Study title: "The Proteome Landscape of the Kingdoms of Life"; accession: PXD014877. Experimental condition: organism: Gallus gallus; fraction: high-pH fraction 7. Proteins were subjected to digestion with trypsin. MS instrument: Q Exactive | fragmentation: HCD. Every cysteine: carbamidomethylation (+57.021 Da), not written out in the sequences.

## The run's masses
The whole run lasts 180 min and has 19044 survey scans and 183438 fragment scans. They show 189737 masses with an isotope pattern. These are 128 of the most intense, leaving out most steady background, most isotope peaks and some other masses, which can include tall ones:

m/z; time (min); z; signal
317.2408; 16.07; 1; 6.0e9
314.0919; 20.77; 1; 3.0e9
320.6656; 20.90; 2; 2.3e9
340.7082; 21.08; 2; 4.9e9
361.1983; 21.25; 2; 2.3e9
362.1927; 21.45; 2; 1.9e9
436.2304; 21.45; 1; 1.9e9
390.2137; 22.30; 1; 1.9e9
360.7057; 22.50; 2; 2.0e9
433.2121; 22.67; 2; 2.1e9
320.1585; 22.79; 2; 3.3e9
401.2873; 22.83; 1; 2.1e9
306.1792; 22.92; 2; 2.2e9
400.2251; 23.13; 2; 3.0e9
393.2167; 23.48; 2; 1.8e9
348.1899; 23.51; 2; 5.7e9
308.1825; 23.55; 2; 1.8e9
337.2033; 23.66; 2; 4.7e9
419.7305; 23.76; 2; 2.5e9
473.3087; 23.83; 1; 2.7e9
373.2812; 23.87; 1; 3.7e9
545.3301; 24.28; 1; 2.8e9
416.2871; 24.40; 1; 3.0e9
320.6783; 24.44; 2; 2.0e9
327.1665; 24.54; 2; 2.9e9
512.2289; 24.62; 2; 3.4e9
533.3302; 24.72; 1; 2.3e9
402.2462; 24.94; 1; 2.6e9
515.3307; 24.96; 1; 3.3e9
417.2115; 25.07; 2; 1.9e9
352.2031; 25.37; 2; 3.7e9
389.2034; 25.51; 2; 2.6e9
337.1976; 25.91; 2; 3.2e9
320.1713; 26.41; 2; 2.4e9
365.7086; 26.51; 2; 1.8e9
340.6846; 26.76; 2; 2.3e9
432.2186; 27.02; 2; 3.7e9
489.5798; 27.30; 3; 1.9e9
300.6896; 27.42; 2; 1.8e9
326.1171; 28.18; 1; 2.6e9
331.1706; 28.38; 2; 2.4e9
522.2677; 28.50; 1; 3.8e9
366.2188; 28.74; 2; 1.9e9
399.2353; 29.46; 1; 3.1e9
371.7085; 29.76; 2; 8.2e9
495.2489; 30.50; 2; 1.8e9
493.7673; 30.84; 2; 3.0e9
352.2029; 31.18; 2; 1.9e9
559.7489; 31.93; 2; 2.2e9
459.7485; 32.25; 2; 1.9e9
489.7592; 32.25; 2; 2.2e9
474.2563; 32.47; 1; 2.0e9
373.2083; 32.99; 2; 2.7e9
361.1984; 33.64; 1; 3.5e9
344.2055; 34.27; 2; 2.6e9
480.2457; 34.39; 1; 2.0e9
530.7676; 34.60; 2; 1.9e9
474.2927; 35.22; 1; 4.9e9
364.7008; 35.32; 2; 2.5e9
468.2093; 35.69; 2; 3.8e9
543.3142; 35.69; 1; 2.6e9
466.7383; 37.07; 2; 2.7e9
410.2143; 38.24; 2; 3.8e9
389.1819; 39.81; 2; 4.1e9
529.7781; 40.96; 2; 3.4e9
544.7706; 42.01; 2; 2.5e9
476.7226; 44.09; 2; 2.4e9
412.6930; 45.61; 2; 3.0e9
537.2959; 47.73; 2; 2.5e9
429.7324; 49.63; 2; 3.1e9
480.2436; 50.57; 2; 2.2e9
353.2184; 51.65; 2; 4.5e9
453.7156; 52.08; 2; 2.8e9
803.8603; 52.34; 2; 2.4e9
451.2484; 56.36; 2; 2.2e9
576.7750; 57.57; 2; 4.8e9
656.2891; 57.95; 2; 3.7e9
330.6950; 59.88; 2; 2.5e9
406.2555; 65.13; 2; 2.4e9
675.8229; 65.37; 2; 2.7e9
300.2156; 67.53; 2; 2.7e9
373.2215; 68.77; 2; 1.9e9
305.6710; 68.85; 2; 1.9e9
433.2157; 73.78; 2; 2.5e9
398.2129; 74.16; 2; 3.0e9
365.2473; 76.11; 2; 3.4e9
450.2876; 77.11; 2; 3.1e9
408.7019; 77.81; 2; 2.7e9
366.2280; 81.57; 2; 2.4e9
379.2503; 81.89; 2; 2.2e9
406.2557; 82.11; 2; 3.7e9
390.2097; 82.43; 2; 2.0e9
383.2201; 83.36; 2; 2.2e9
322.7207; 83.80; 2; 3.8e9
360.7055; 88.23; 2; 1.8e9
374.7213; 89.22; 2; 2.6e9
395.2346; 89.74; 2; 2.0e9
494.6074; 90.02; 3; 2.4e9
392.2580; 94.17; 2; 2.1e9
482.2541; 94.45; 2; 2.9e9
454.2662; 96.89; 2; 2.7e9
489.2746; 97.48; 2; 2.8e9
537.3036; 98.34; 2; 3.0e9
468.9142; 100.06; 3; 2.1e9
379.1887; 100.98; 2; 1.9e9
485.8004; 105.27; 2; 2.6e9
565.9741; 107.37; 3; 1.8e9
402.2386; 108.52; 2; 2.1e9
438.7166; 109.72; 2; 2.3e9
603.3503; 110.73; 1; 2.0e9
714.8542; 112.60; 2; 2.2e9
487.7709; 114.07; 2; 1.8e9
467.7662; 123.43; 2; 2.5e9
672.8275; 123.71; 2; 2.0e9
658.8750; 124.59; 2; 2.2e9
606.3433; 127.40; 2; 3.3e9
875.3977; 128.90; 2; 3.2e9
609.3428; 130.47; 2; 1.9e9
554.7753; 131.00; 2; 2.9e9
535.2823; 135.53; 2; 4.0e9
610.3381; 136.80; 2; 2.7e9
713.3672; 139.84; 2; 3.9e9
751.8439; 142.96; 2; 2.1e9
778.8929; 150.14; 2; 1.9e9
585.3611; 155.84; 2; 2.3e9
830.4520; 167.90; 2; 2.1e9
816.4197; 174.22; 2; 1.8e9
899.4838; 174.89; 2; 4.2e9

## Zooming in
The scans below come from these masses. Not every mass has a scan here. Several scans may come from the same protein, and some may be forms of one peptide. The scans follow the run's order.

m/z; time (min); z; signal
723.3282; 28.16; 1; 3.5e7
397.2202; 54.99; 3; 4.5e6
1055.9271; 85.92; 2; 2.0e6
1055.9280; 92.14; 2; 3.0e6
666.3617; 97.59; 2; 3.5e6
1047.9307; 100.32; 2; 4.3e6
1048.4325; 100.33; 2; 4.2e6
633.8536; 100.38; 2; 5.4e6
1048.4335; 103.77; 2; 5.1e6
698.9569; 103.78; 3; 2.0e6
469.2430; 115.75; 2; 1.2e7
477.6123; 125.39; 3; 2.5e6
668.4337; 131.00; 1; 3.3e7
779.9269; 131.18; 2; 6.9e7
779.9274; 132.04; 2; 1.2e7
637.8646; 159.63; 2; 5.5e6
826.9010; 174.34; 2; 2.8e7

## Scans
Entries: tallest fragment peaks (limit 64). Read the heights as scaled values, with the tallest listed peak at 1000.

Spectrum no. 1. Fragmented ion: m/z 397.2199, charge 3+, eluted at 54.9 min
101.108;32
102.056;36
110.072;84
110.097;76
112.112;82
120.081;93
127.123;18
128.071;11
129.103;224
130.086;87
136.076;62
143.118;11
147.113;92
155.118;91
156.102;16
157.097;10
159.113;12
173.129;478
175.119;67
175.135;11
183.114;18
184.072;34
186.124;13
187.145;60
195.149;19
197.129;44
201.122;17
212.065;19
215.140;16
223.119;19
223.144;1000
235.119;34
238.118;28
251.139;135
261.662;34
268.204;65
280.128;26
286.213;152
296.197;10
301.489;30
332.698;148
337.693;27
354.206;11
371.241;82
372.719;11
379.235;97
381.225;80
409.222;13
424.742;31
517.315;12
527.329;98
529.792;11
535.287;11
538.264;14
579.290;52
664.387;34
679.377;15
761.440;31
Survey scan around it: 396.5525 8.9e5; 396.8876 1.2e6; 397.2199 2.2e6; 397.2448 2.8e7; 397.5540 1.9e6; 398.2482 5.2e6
Best hit: NNLSPHGVPVR
Est. probability: 0.99
Competing matches: n/a
Source protein: Metastasis associated 1 (MTA1, A0A8V0YIL2)
What each peak is: y1+ (175.119), y3+ (371.241), y3++ (186.124), y5+ (527.329), y6+ (664.387), y6++ (332.698), y7+ (761.440), y7++ (381.225), y8++ (424.742), y10-NH3++ (529.792), b2-NH3+ (212.065), Imm-H (110.072)

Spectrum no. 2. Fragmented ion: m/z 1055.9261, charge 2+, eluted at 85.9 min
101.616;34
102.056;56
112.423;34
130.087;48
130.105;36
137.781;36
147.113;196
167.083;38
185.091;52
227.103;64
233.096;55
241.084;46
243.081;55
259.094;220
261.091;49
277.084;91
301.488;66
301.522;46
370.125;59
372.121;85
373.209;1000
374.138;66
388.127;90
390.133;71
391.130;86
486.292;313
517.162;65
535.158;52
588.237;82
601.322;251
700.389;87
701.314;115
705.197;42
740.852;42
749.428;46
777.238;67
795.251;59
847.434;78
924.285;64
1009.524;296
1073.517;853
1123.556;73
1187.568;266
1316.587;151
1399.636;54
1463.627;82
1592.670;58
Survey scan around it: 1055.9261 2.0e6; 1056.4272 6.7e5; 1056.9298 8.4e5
Best hit: EMEEEM[Oxidation]ENPEM[Oxidation]VDLPEK
Est. probability: 0.99
Competing matches: n/a
Source protein: Metastasis associated 1 (MTA1, A0A8V0YIL2)
What each peak is: y1+ (147.113), y3+ (373.209), y4+ (486.292), y5+ (601.322), y6+ (700.389), y7+ (847.434), y9+ (1073.517), y10+ (1187.568), y11+ (1316.587), y12+ (1463.627), y13+ (1592.670), b2+ (261.091), b3+ (390.133), b6+ (795.251), b7+ (924.285), y1-NH3+ (130.087), y9-CH4SO+ (1009.524), y10-CH4SO+ (1123.556), y12-CH4SO+ (1399.636), b2-H2O+ (243.081), b3-H2O+ (372.121), b6-H2O+ (777.238), a1+ (102.056), a2+ (233.096), internal-PE (227.103), internal-EE-H2O (241.084), internal-EE (259.094), internal-EM[Oxidation] (277.084), internal-PEM[Oxidation] (374.138), internal-M[Oxidation]EN (391.130), internal-PEM[Oxidation]VD (588.237), internal-PEM[Oxidation]VDL (701.314)

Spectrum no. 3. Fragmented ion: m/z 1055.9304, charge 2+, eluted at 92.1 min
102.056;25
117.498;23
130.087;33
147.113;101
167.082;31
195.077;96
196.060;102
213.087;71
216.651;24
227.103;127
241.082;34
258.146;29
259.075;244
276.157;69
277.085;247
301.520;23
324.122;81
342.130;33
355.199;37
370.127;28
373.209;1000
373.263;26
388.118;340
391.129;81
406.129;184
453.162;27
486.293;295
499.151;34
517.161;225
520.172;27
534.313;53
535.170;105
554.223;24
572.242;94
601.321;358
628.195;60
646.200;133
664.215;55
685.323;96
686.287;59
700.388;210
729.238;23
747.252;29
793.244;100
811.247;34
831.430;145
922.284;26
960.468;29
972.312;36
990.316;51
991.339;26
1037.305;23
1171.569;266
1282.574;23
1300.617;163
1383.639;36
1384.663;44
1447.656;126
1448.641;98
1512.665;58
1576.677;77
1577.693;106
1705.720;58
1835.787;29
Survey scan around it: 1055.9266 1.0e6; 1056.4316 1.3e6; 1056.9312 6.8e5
Same precursor as scan 2, but 6 min later. A modification may sit on another residue here, which would move the fragments between the two sites. The peaks in common include scan 2's y1+, y3+, y4+, y5+ and y6+.
Best hit: EM[Oxidation]EEEM[Oxidation]ENPEMVDLPEK
Est. probability: 0.99
Competing matches: n/a
Source protein: Metastasis associated 1 (MTA1, A0A8V0YIL2)
What each peak is: y1+ (147.113), y2+ (276.157), y3+ (373.209), y4+ (486.293), y5+ (601.321), y6+ (700.388), y7+ (831.430), y8+ (960.468), y10+ (1171.569), y11+ (1300.617), y12+ (1447.656), y13+ (1576.677), y14+ (1705.720), b2+ (277.085), b3+ (406.129), b4+ (535.170), b5+ (664.215), b6+ (811.247), y1-NH3+ (130.087), y2-H2O+ (258.146), y3-H2O+ (355.199), b2-CH4SO+ (213.087), b2-H2O+ (259.075), b3-CH4SO+ (342.130), b3-H2O+ (388.118), b4-H2O+ (517.161), b5-H2O+ (646.200), b6-CH4SO+ (747.252), b6-H2O+ (793.244), b7-H2O+ (922.284), b8-NH3+ (1037.305), a1+ (102.056), internal-PE (227.103), internal-M[Oxidation]EN (391.129), internal-EM[Oxidation]EN (520.172), internal-PEMVD (572.242), internal-PEMVDL (685.323), y13+ isotope (1577.693)

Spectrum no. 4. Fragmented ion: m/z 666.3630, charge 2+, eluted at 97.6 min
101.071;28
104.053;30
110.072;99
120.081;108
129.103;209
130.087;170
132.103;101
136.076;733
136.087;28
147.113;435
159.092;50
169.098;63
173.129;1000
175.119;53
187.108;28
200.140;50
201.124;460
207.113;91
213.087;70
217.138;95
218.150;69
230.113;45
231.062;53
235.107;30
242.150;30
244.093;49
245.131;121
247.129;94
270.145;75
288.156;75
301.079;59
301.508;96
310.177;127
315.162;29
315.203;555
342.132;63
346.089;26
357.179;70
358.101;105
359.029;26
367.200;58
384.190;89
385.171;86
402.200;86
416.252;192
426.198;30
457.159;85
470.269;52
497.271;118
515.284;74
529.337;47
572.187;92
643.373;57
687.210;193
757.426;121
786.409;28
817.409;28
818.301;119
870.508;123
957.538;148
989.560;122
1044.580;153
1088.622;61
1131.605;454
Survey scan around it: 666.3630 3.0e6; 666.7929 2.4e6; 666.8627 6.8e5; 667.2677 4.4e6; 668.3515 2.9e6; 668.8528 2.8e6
Best hit: SLSSSLNNLTPAK
Est. probability: 0.99
Competing matches: n/a
Source protein: Metastasis associated 1 (MTA1, A0A8V0YIL2)
What each peak is: y1+ (147.113), y2+ (218.150), y3+ (315.203), y4+ (416.252), y5+ (529.337), y6+ (643.373), y7+ (757.426), y8+ (870.508), y9+ (957.538), y10+ (1044.580), y11+ (1131.605), b2+ (201.124), b3+ (288.156), y1-H2O+ (129.103), y1-NH3+ (130.087), y2-H2O+ (200.140), y9-H2O++ (470.269), b3-H2O+ (270.145), b4-H2O+ (357.179), a2+ (173.129), internal-PA (169.098), internal-SSLN (402.200)

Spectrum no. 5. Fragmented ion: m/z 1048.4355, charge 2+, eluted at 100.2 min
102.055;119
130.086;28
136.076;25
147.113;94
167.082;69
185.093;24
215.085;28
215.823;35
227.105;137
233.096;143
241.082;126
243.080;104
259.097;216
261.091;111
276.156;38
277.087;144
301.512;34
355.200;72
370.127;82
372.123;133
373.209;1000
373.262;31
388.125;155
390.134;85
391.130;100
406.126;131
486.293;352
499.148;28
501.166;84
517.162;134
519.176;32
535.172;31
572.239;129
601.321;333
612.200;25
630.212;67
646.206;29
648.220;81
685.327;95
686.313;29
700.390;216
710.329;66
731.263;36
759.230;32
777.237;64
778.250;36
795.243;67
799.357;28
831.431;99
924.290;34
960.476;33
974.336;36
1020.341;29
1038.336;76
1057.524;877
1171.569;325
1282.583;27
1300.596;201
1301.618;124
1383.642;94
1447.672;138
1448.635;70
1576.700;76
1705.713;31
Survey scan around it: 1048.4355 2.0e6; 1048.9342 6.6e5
Best hit: EMEEEM[Oxidation]ENPEMVDLPEK via the M+1 peak
Est. probability: 0.99
Competing matches: n/a
Source protein: Metastasis associated 1 (MTA1, A0A8V0YIL2)
What each peak is: y1+ (147.113), y2+ (276.156), y3+ (373.209), y4+ (486.293), y5+ (601.321), y6+ (700.390), y7+ (831.431), y8+ (960.476), y9+ (1057.524), y10+ (1171.569), y13+ (1576.700), b2+ (261.091), b3+ (390.134), b4+ (519.176), b5+ (648.220), b7+ (924.290), b8+ (1038.336), y1-NH3+ (130.086), y3-H2O+ (355.200), y12-CH4SO+ (1383.642), b2-H2O+ (243.080), b3-H2O+ (372.123), b4-H2O+ (501.166), b5-H2O+ (630.212), b6-H2O+ (777.237), b8-CH4SO+ (974.336), b8-H2O+ (1020.341), a1+ (102.055), a2+ (233.096), internal-PE (227.105), internal-EM[Oxidation] (277.087), internal-M[Oxidation]EN (391.130), internal-EEM[Oxidation] (406.126), internal-EEEM[Oxidation] (535.172), internal-PEMVD (572.239), internal-PEMVDL (685.327)

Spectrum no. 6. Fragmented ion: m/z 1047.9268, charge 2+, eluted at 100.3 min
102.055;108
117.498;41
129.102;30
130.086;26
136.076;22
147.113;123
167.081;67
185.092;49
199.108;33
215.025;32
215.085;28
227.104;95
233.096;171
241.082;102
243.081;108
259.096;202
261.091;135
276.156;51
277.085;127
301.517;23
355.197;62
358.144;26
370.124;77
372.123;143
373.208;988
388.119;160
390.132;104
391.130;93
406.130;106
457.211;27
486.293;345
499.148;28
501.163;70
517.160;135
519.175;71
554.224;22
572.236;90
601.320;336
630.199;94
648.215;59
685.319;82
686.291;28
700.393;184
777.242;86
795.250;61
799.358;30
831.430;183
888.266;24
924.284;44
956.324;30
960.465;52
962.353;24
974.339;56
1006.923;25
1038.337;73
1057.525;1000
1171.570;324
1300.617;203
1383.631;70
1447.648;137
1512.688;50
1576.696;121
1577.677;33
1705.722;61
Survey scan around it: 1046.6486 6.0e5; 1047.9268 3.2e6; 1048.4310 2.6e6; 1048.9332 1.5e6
Compared with scan 2, this peptide measures about 16.00 Da lighter. Shared peaks include scan 2's b3+, b6+, b7+, y1+, y3+, y4+, y5+ and y6+. Moved by the same mass: scan 2's y7+ to 831.430, y9+ to 1057.525, y10+ to 1171.570, y12+ to 1447.648, y13+ to 1576.696.
Best hit: EMEEEM[Oxidation]ENPEMVDLPEK
Est. probability: 0.99
Competing matches: n/a
Source protein: Metastasis associated 1 (MTA1, A0A8V0YIL2)
What each peak is: y1+ (147.113), y2+ (276.156), y3+ (373.208), y4+ (486.293), y5+ (601.320), y6+ (700.393), y7+ (831.430), y8+ (960.465), y9+ (1057.525), y10+ (1171.570), y11+ (1300.617), y12+ (1447.648), y13+ (1576.696), y14+ (1705.722), b2+ (261.091), b3+ (390.132), b4+ (519.175), b5+ (648.215), b6+ (795.250), b7+ (924.284), b8+ (1038.337), y1-H2O+ (129.102), y1-NH3+ (130.086), y3-H2O+ (355.197), y13-CH4SO+ (1512.688), b2-H2O+ (243.081), b3-H2O+ (372.123), b4-H2O+ (501.163), b5-H2O+ (630.199), b6-H2O+ (777.242), b8-CH4SO+ (974.339), a1+ (102.055), a2+ (233.096), internal-PE-CO (199.108), internal-PE (227.104), internal-EM[Oxidation] (277.085), internal-PEM (358.144), internal-EEM[Oxidation]-H2O (388.119), internal-M[Oxidation]EN (391.130), internal-EEM[Oxidation] (406.130), internal-PEMV (457.211), internal-PEMVD (572.236), internal-PEMVDL (685.319)

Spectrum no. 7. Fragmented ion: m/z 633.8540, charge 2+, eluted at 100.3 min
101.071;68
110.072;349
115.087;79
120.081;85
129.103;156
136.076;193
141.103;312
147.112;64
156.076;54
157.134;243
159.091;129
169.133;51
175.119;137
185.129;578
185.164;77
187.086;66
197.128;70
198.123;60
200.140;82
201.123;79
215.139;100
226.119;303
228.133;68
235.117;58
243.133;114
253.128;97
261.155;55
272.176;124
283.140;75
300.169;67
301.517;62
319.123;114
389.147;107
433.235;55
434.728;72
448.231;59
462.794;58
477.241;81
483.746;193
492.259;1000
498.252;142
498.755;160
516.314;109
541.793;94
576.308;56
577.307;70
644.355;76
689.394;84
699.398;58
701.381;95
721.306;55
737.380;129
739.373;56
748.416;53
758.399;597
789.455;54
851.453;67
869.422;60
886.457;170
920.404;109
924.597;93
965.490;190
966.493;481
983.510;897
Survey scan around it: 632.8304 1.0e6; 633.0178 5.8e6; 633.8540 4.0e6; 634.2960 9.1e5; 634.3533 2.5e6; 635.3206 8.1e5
Best hit: ALVPQGGPVLCR
Est. probability: 0.99
Competing matches: n/a
Source protein: Metastasis associated 1 (MTA1, A0A8V0YIL2)
What each peak is: y1+ (175.119), y3+ (448.231), y5+ (644.355), y6+ (701.381), y7+ (758.399), y8+ (886.457), y9+ (983.510), y9++ (492.259), y10++ (541.793), b2+ (185.129), y9-NH3+ (966.493), y9-NH3++ (483.746), a2+ (157.134), internal-VP-CO (169.133), internal-VP (197.128), internal-PQ-CO (198.123), internal-PQ (226.119), internal-PQG (283.140), Imm-Q (101.071)

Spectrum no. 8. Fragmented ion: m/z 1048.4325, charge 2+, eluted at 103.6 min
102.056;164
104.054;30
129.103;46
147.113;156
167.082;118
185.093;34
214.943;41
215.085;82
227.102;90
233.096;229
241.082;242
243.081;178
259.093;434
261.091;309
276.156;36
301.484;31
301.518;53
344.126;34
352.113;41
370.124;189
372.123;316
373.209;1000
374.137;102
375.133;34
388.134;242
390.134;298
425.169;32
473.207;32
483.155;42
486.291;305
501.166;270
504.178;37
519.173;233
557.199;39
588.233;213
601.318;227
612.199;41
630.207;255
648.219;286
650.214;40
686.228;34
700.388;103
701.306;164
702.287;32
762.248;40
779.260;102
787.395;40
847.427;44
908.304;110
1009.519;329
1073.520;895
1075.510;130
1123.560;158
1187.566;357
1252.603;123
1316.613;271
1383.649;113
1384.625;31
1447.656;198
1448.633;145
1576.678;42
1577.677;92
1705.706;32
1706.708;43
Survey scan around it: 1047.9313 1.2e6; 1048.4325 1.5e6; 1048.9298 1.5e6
Best hit: EMEEEMENPEM[Oxidation]VDLPEK via the M+1 peak
Est. probability: 0.99
Competing matches: n/a
Source protein: Metastasis associated 1 (MTA1, A0A8V0YIL2)
What each peak is: y1+ (147.113), y2+ (276.156), y3+ (373.209), y4+ (486.291), y5+ (601.318), y6+ (700.388), y7+ (847.427), y9+ (1073.520), y10+ (1187.566), y11+ (1316.613), y12+ (1447.656), y13+ (1576.678), b2+ (261.091), b3+ (390.134), b4+ (519.173), b5+ (648.219), b6+ (779.260), b7+ (908.304), y1-H2O+ (129.103), y9-CH4SO+ (1009.519), y10-CH4SO+ (1123.560), y11-CH4SO+ (1252.603), y12-CH4SO+ (1383.649), b2-H2O+ (243.081), b3-H2O+ (372.123), b4-H2O+ (501.166), b5-H2O+ (630.207), a1+ (102.056), a2+ (233.096), internal-PE (227.102), internal-EE-H2O (241.082), internal-EE (259.093), internal-EEE-H2O (370.124), internal-PEM[Oxidation] (374.137), internal-MEN (375.133), internal-EEE (388.134), internal-PEM[Oxidation]V (473.207), internal-EMEN (504.178), internal-PEM[Oxidation]VD (588.233), Imm-M (104.054), y13+ isotope (1577.677)

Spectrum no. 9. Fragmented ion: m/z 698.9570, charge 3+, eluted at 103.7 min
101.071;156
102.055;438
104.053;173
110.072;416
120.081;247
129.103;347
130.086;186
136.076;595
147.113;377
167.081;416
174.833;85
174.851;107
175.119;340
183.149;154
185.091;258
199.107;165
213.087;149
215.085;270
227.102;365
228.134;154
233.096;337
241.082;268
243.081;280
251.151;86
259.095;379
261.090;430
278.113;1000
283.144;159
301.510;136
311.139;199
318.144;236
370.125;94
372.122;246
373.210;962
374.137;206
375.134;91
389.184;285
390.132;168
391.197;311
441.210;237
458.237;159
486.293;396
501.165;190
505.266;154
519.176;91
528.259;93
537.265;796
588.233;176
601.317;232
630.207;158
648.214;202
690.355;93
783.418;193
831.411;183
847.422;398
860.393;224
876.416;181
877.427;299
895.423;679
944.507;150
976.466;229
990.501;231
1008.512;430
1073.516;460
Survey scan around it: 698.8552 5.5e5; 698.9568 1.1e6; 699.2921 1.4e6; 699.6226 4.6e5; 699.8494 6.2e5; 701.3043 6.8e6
The same neutral mass as scan 6, in a different charge state, but 3 min later. A modification may sit on another residue here, which would move the fragments between the two sites. The peaks in common include scan 6's b2+, b3+, b4+, b5+, y1+, y3+, y4+ and y5+.
Best hit: EMEEEMENPEM[Oxidation]VDLPEK
Est. probability: 0.99
Competing matches: n/a
Source protein: Metastasis associated 1 (MTA1, A0A8V0YIL2)
What each peak is: y1+ (147.113), y3+ (373.210), y4+ (486.293), y5+ (601.317), y7+ (847.422), y8+ (976.466), y9+ (1073.516), y9++ (537.265), b2+ (261.090), b3+ (390.132), b4+ (519.176), b5+ (648.214), y1-H2O+ (129.103), y1-NH3+ (130.086), y9-CH4SO++ (505.266), y9-H2O++ (528.259), b2-H2O+ (243.081), b3-H2O+ (372.122), b4-H2O+ (501.165), b5-H2O+ (630.207), a1+ (102.055), a2+ (233.096), internal-PEM[Oxidation] (374.137), internal-MEN (375.134), internal-PEM[Oxidation]VD (588.233), Imm-M (104.053)

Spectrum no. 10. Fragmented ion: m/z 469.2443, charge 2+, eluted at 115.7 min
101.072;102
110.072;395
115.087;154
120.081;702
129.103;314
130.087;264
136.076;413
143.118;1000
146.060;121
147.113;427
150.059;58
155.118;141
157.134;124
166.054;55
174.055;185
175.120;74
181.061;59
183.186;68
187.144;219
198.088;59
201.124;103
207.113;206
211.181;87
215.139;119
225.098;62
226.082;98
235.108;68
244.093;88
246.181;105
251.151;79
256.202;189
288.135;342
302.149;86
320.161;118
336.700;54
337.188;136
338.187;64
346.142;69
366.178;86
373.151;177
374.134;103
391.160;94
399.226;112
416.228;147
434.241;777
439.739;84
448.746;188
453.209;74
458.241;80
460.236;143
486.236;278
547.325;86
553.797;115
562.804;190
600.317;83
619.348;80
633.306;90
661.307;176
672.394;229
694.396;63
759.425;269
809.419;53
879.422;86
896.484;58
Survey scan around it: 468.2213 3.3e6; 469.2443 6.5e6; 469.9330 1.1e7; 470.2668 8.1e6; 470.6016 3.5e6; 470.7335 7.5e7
Best hit: QDFLPW[Trp->Kynurenin]K
Est. probability: 0.90
Competing matches: n/a
Source protein: Metastasis associated 1 (MTA1, A0A8V0YIL2) (or a close relative)
What each peak is: y1+ (147.113), y2+ (337.188), y3+ (434.241), y4+ (547.325), y5+ (694.396), y6+ (809.419), b2+ (244.093), b3+ (391.160), y1-H2O+ (129.103), y1-NH3+ (130.087), y2-NH3+ (320.161), y3-H2O+ (416.228), b2-H2O+ (226.082), b3-H2O+ (373.151), b3-NH3+ (374.134), b4-H2O+ (486.236), a1+ (101.072), precursor-H2O++ (460.236), Imm-F (120.081)

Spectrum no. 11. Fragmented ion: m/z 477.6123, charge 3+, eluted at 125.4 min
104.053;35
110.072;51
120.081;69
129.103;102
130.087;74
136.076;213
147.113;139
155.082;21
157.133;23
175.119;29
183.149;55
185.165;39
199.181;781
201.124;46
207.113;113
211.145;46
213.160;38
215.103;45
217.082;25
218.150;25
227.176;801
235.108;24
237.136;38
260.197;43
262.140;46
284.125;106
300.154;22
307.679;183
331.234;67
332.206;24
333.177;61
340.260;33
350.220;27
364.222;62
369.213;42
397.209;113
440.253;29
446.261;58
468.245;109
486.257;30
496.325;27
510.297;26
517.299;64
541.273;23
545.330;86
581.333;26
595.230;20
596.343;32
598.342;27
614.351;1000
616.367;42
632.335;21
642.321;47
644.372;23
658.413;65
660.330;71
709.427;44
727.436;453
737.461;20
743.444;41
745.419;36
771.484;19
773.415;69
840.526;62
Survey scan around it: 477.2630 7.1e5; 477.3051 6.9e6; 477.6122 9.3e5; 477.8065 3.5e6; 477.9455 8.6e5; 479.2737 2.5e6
Best hit: RDISSTLIVLADK
Est. probability: 0.90
Competing matches: n/a
Source protein: Metastasis associated 1 (MTA1, A0A8V0YIL2)
What each peak is: y1+ (147.113), y2+ (262.140), y3+ (333.177), y4+ (446.261), y5+ (545.330), y6+ (658.413), b6+ (660.330), b7+ (773.415), y1-H2O+ (129.103), y1-NH3+ (130.087), b5-H2O+ (541.273), b6-H2O+ (642.321), a6+ (632.335), a7+ (745.419)

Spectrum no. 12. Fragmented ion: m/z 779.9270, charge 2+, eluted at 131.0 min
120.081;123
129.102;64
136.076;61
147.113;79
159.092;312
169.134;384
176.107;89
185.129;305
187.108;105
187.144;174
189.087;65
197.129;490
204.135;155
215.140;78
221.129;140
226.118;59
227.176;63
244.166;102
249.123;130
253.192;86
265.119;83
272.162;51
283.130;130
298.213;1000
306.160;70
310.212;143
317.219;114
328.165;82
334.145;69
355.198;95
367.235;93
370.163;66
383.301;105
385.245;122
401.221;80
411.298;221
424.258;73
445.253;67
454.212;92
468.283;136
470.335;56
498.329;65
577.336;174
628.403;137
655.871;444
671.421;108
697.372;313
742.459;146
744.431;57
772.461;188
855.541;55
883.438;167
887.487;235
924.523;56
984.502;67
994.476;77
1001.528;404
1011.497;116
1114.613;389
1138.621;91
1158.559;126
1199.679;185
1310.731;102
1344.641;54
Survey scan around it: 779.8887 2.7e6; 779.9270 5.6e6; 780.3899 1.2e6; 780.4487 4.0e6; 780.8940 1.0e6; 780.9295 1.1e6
Best hit: FTPVINN[Deamidated]GSPTILGK
Est. probability: 0.99
Competing matches: n/a
Source protein: Metastasis associated 1 (MTA1, A0A8V0YIL2)
What each peak is: y1+ (147.113), y2+ (204.135), y3+ (317.219), y6+ (628.403), y8+ (772.461), y9+ (887.487), y10+ (1001.528), y11+ (1114.613), y13+ (1310.731), y13++ (655.871), b2+ (249.123), y1-H2O+ (129.102), y2-NH3+ (187.108), y10-NH3+ (984.502), b3-H2O+ (328.165), a2+ (221.129), internal-PVI (310.212), internal-TILG (385.245), internal-PVIN (424.258), Imm-F (120.081)

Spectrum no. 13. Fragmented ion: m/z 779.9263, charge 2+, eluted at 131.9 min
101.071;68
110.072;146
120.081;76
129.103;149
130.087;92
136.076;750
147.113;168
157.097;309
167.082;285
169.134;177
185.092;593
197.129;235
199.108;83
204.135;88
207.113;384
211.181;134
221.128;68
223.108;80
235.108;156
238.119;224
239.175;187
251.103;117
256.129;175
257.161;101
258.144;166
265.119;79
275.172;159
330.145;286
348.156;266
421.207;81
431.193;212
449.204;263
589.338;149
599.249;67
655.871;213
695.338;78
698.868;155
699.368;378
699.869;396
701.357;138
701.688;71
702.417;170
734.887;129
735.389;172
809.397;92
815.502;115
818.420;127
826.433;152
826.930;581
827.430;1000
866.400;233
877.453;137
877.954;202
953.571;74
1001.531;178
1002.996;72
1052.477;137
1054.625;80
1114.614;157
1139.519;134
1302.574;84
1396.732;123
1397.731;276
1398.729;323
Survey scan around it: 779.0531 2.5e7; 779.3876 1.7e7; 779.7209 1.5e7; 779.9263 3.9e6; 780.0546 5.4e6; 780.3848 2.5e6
Same precursor as scan 12. The peaks in common include that scan's y1+, y2+, y10+, y11+ and y13++.
Best hit: FTPVINN[Deamidated]GSPTILGK
Est. probability: 0.55
Competing matches: FTPVIN[Deamidated]NGSPTILGK (0.15)
The site of the modification is ambiguous.
Source protein: Metastasis associated 1 (MTA1, A0A8V0YIL2), if the peptide is right
What each peak is (first sequence): y1+ (147.113), y2+ (204.135), y10+ (1001.531), y11+ (1114.614), y13++ (655.871), y1-H2O+ (129.103), y1-NH3+ (130.087), a2+ (221.128), Imm-F (120.081)

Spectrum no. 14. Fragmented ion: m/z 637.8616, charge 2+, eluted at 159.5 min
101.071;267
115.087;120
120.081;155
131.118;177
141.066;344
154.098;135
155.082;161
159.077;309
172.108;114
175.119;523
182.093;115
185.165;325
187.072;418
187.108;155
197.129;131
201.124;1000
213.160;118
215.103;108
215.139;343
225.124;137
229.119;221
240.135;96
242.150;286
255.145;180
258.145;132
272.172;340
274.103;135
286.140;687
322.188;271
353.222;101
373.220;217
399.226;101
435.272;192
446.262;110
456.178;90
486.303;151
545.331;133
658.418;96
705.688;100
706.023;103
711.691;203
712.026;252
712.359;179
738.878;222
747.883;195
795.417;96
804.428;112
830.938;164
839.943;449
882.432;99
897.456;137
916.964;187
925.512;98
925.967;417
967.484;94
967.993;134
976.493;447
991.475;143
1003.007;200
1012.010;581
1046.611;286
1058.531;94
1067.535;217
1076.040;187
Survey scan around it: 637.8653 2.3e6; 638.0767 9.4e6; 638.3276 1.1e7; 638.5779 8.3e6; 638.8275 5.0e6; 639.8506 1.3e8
Relative to scan 11, the neutral mass is about 156.11 Da lighter. The peaks in common include that scan's y4+, y5+ and y6+.
Best hit: DISSTLIVLADK
Est. probability: 0.70
Competing matches: n/a
Source protein: Metastasis associated 1 (MTA1, A0A8V0YIL2), if the peptide is right
What each peak is: y4+ (446.262), y5+ (545.331), y6+ (658.418), y10+ (1046.611), b2+ (229.119), a2+ (201.124)

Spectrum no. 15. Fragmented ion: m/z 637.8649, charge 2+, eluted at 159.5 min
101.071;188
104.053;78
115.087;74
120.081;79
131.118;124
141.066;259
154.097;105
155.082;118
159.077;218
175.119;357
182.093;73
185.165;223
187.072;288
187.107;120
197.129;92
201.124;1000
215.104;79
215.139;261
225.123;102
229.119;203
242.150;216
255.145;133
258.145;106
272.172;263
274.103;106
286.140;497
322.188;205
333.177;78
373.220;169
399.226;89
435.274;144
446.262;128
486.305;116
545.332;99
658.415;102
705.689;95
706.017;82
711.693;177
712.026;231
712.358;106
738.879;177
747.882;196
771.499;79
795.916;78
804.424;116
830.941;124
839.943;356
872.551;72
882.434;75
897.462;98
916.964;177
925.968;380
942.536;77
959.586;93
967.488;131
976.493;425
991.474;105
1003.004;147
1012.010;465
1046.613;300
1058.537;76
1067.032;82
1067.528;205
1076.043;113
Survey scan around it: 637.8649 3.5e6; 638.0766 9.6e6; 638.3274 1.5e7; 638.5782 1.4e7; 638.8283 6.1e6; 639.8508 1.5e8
Against scan 11, the neutral mass is about 156.10 Da lighter. Shared peaks include that scan's y3+, y4+, y5+ and y6+.
Best hit: DISSTLIVLADK
Est. probability: 0.99
Competing matches: n/a
Source protein: Metastasis associated 1 (MTA1, A0A8V0YIL2)
What each peak is: y3+ (333.177), y4+ (446.262), y5+ (545.332), y6+ (658.415), y7+ (771.499), y8+ (872.551), y9+ (959.586), y10+ (1046.613), b2+ (229.119), a2+ (201.124)

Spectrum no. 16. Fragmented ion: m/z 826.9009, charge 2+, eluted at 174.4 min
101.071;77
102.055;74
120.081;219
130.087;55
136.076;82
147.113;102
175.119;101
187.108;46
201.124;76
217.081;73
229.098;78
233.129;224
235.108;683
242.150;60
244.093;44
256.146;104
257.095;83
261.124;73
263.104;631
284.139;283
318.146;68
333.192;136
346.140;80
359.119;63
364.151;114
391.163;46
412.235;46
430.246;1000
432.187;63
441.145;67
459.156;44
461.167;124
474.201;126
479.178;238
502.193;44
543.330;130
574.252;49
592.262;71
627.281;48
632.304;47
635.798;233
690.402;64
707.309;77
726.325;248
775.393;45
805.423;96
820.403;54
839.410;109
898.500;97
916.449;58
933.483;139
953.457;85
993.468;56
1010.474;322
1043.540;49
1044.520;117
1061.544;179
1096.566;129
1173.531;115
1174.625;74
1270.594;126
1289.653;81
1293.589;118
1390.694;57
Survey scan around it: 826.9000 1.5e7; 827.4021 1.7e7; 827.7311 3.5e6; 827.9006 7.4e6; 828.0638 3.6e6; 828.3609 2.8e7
Best hit: DFTDIQQDFLPWK
Est. probability: 0.99
Competing matches: n/a
Source protein: Metastasis associated 1 (MTA1, A0A8V0YIL2)
What each peak is: y1+ (147.113), y2+ (333.192), y3+ (430.246), y4+ (543.330), y5+ (690.402), y6+ (805.423), y7+ (933.483), y8+ (1061.544), y9+ (1174.625), y10+ (1289.653), y11+ (1390.694), b2+ (263.104), b3+ (364.151), b4+ (479.178), b5+ (592.262), y1-NH3+ (130.087), y3-H2O+ (412.235), y7-NH3+ (916.449), y8-H2O+ (1043.540), y8-NH3+ (1044.520), b3-H2O+ (346.140), b4-H2O+ (461.167), b5-H2O+ (574.252), a2+ (235.108), internal-TD (217.081), internal-IQ (242.150), internal-QD (244.093), internal-PW-CO (256.146), internal-PW (284.139), internal-QDF (391.163), Imm-Q (101.071), Imm-F (120.081)

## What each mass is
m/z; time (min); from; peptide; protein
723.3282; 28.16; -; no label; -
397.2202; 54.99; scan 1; NNLSPHGVPVR; MTA1
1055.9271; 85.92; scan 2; EMEEEM[Oxidation]ENPEM[Oxidation]VDLPEK; MTA1
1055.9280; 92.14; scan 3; EM[Oxidation]EEEM[Oxidation]ENPEMVDLPEK; MTA1
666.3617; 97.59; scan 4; SLSSSLNNLTPAK; MTA1
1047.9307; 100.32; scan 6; EMEEEM[Oxidation]ENPEMVDLPEK; MTA1
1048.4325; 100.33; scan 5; EMEEEM[Oxidation]ENPEMVDLPEK via the M+1 peak; MTA1
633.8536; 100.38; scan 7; ALVPQGGPVLCR; MTA1
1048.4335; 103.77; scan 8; EMEEEMENPEM[Oxidation]VDLPEK via the M+1 peak; MTA1
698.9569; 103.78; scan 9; EMEEEMENPEM[Oxidation]VDLPEK; MTA1
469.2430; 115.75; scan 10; QDFLPW[Trp->Kynurenin]K; MTA1 (or a close relative)
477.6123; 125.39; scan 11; RDISSTLIVLADK; MTA1
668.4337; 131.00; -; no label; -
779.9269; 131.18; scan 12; FTPVINN[Deamidated]GSPTILGK; MTA1
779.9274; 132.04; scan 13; FTPVINN[Deamidated]GSPTILGK (uncertain); MTA1, if the peptide is right
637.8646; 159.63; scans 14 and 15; DISSTLIVLADK; MTA1
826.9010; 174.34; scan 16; DFTDIQQDFLPWK; MTA1

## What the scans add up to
- Scans 1, 2, 3, 4, 5, 6, 7, 8, 9, 10, 11, 12, 15 and 16: 9 peptides of Metastasis associated 1 (MTA1, A0A8V0YIL2). These scans cover residues 56-68, 72-88, 261-272, 296-308, 436-446 and 545-572 of its 701 residues. 1 of the peptides could also come from a close relative. Scans 13 and 14 may belong here too.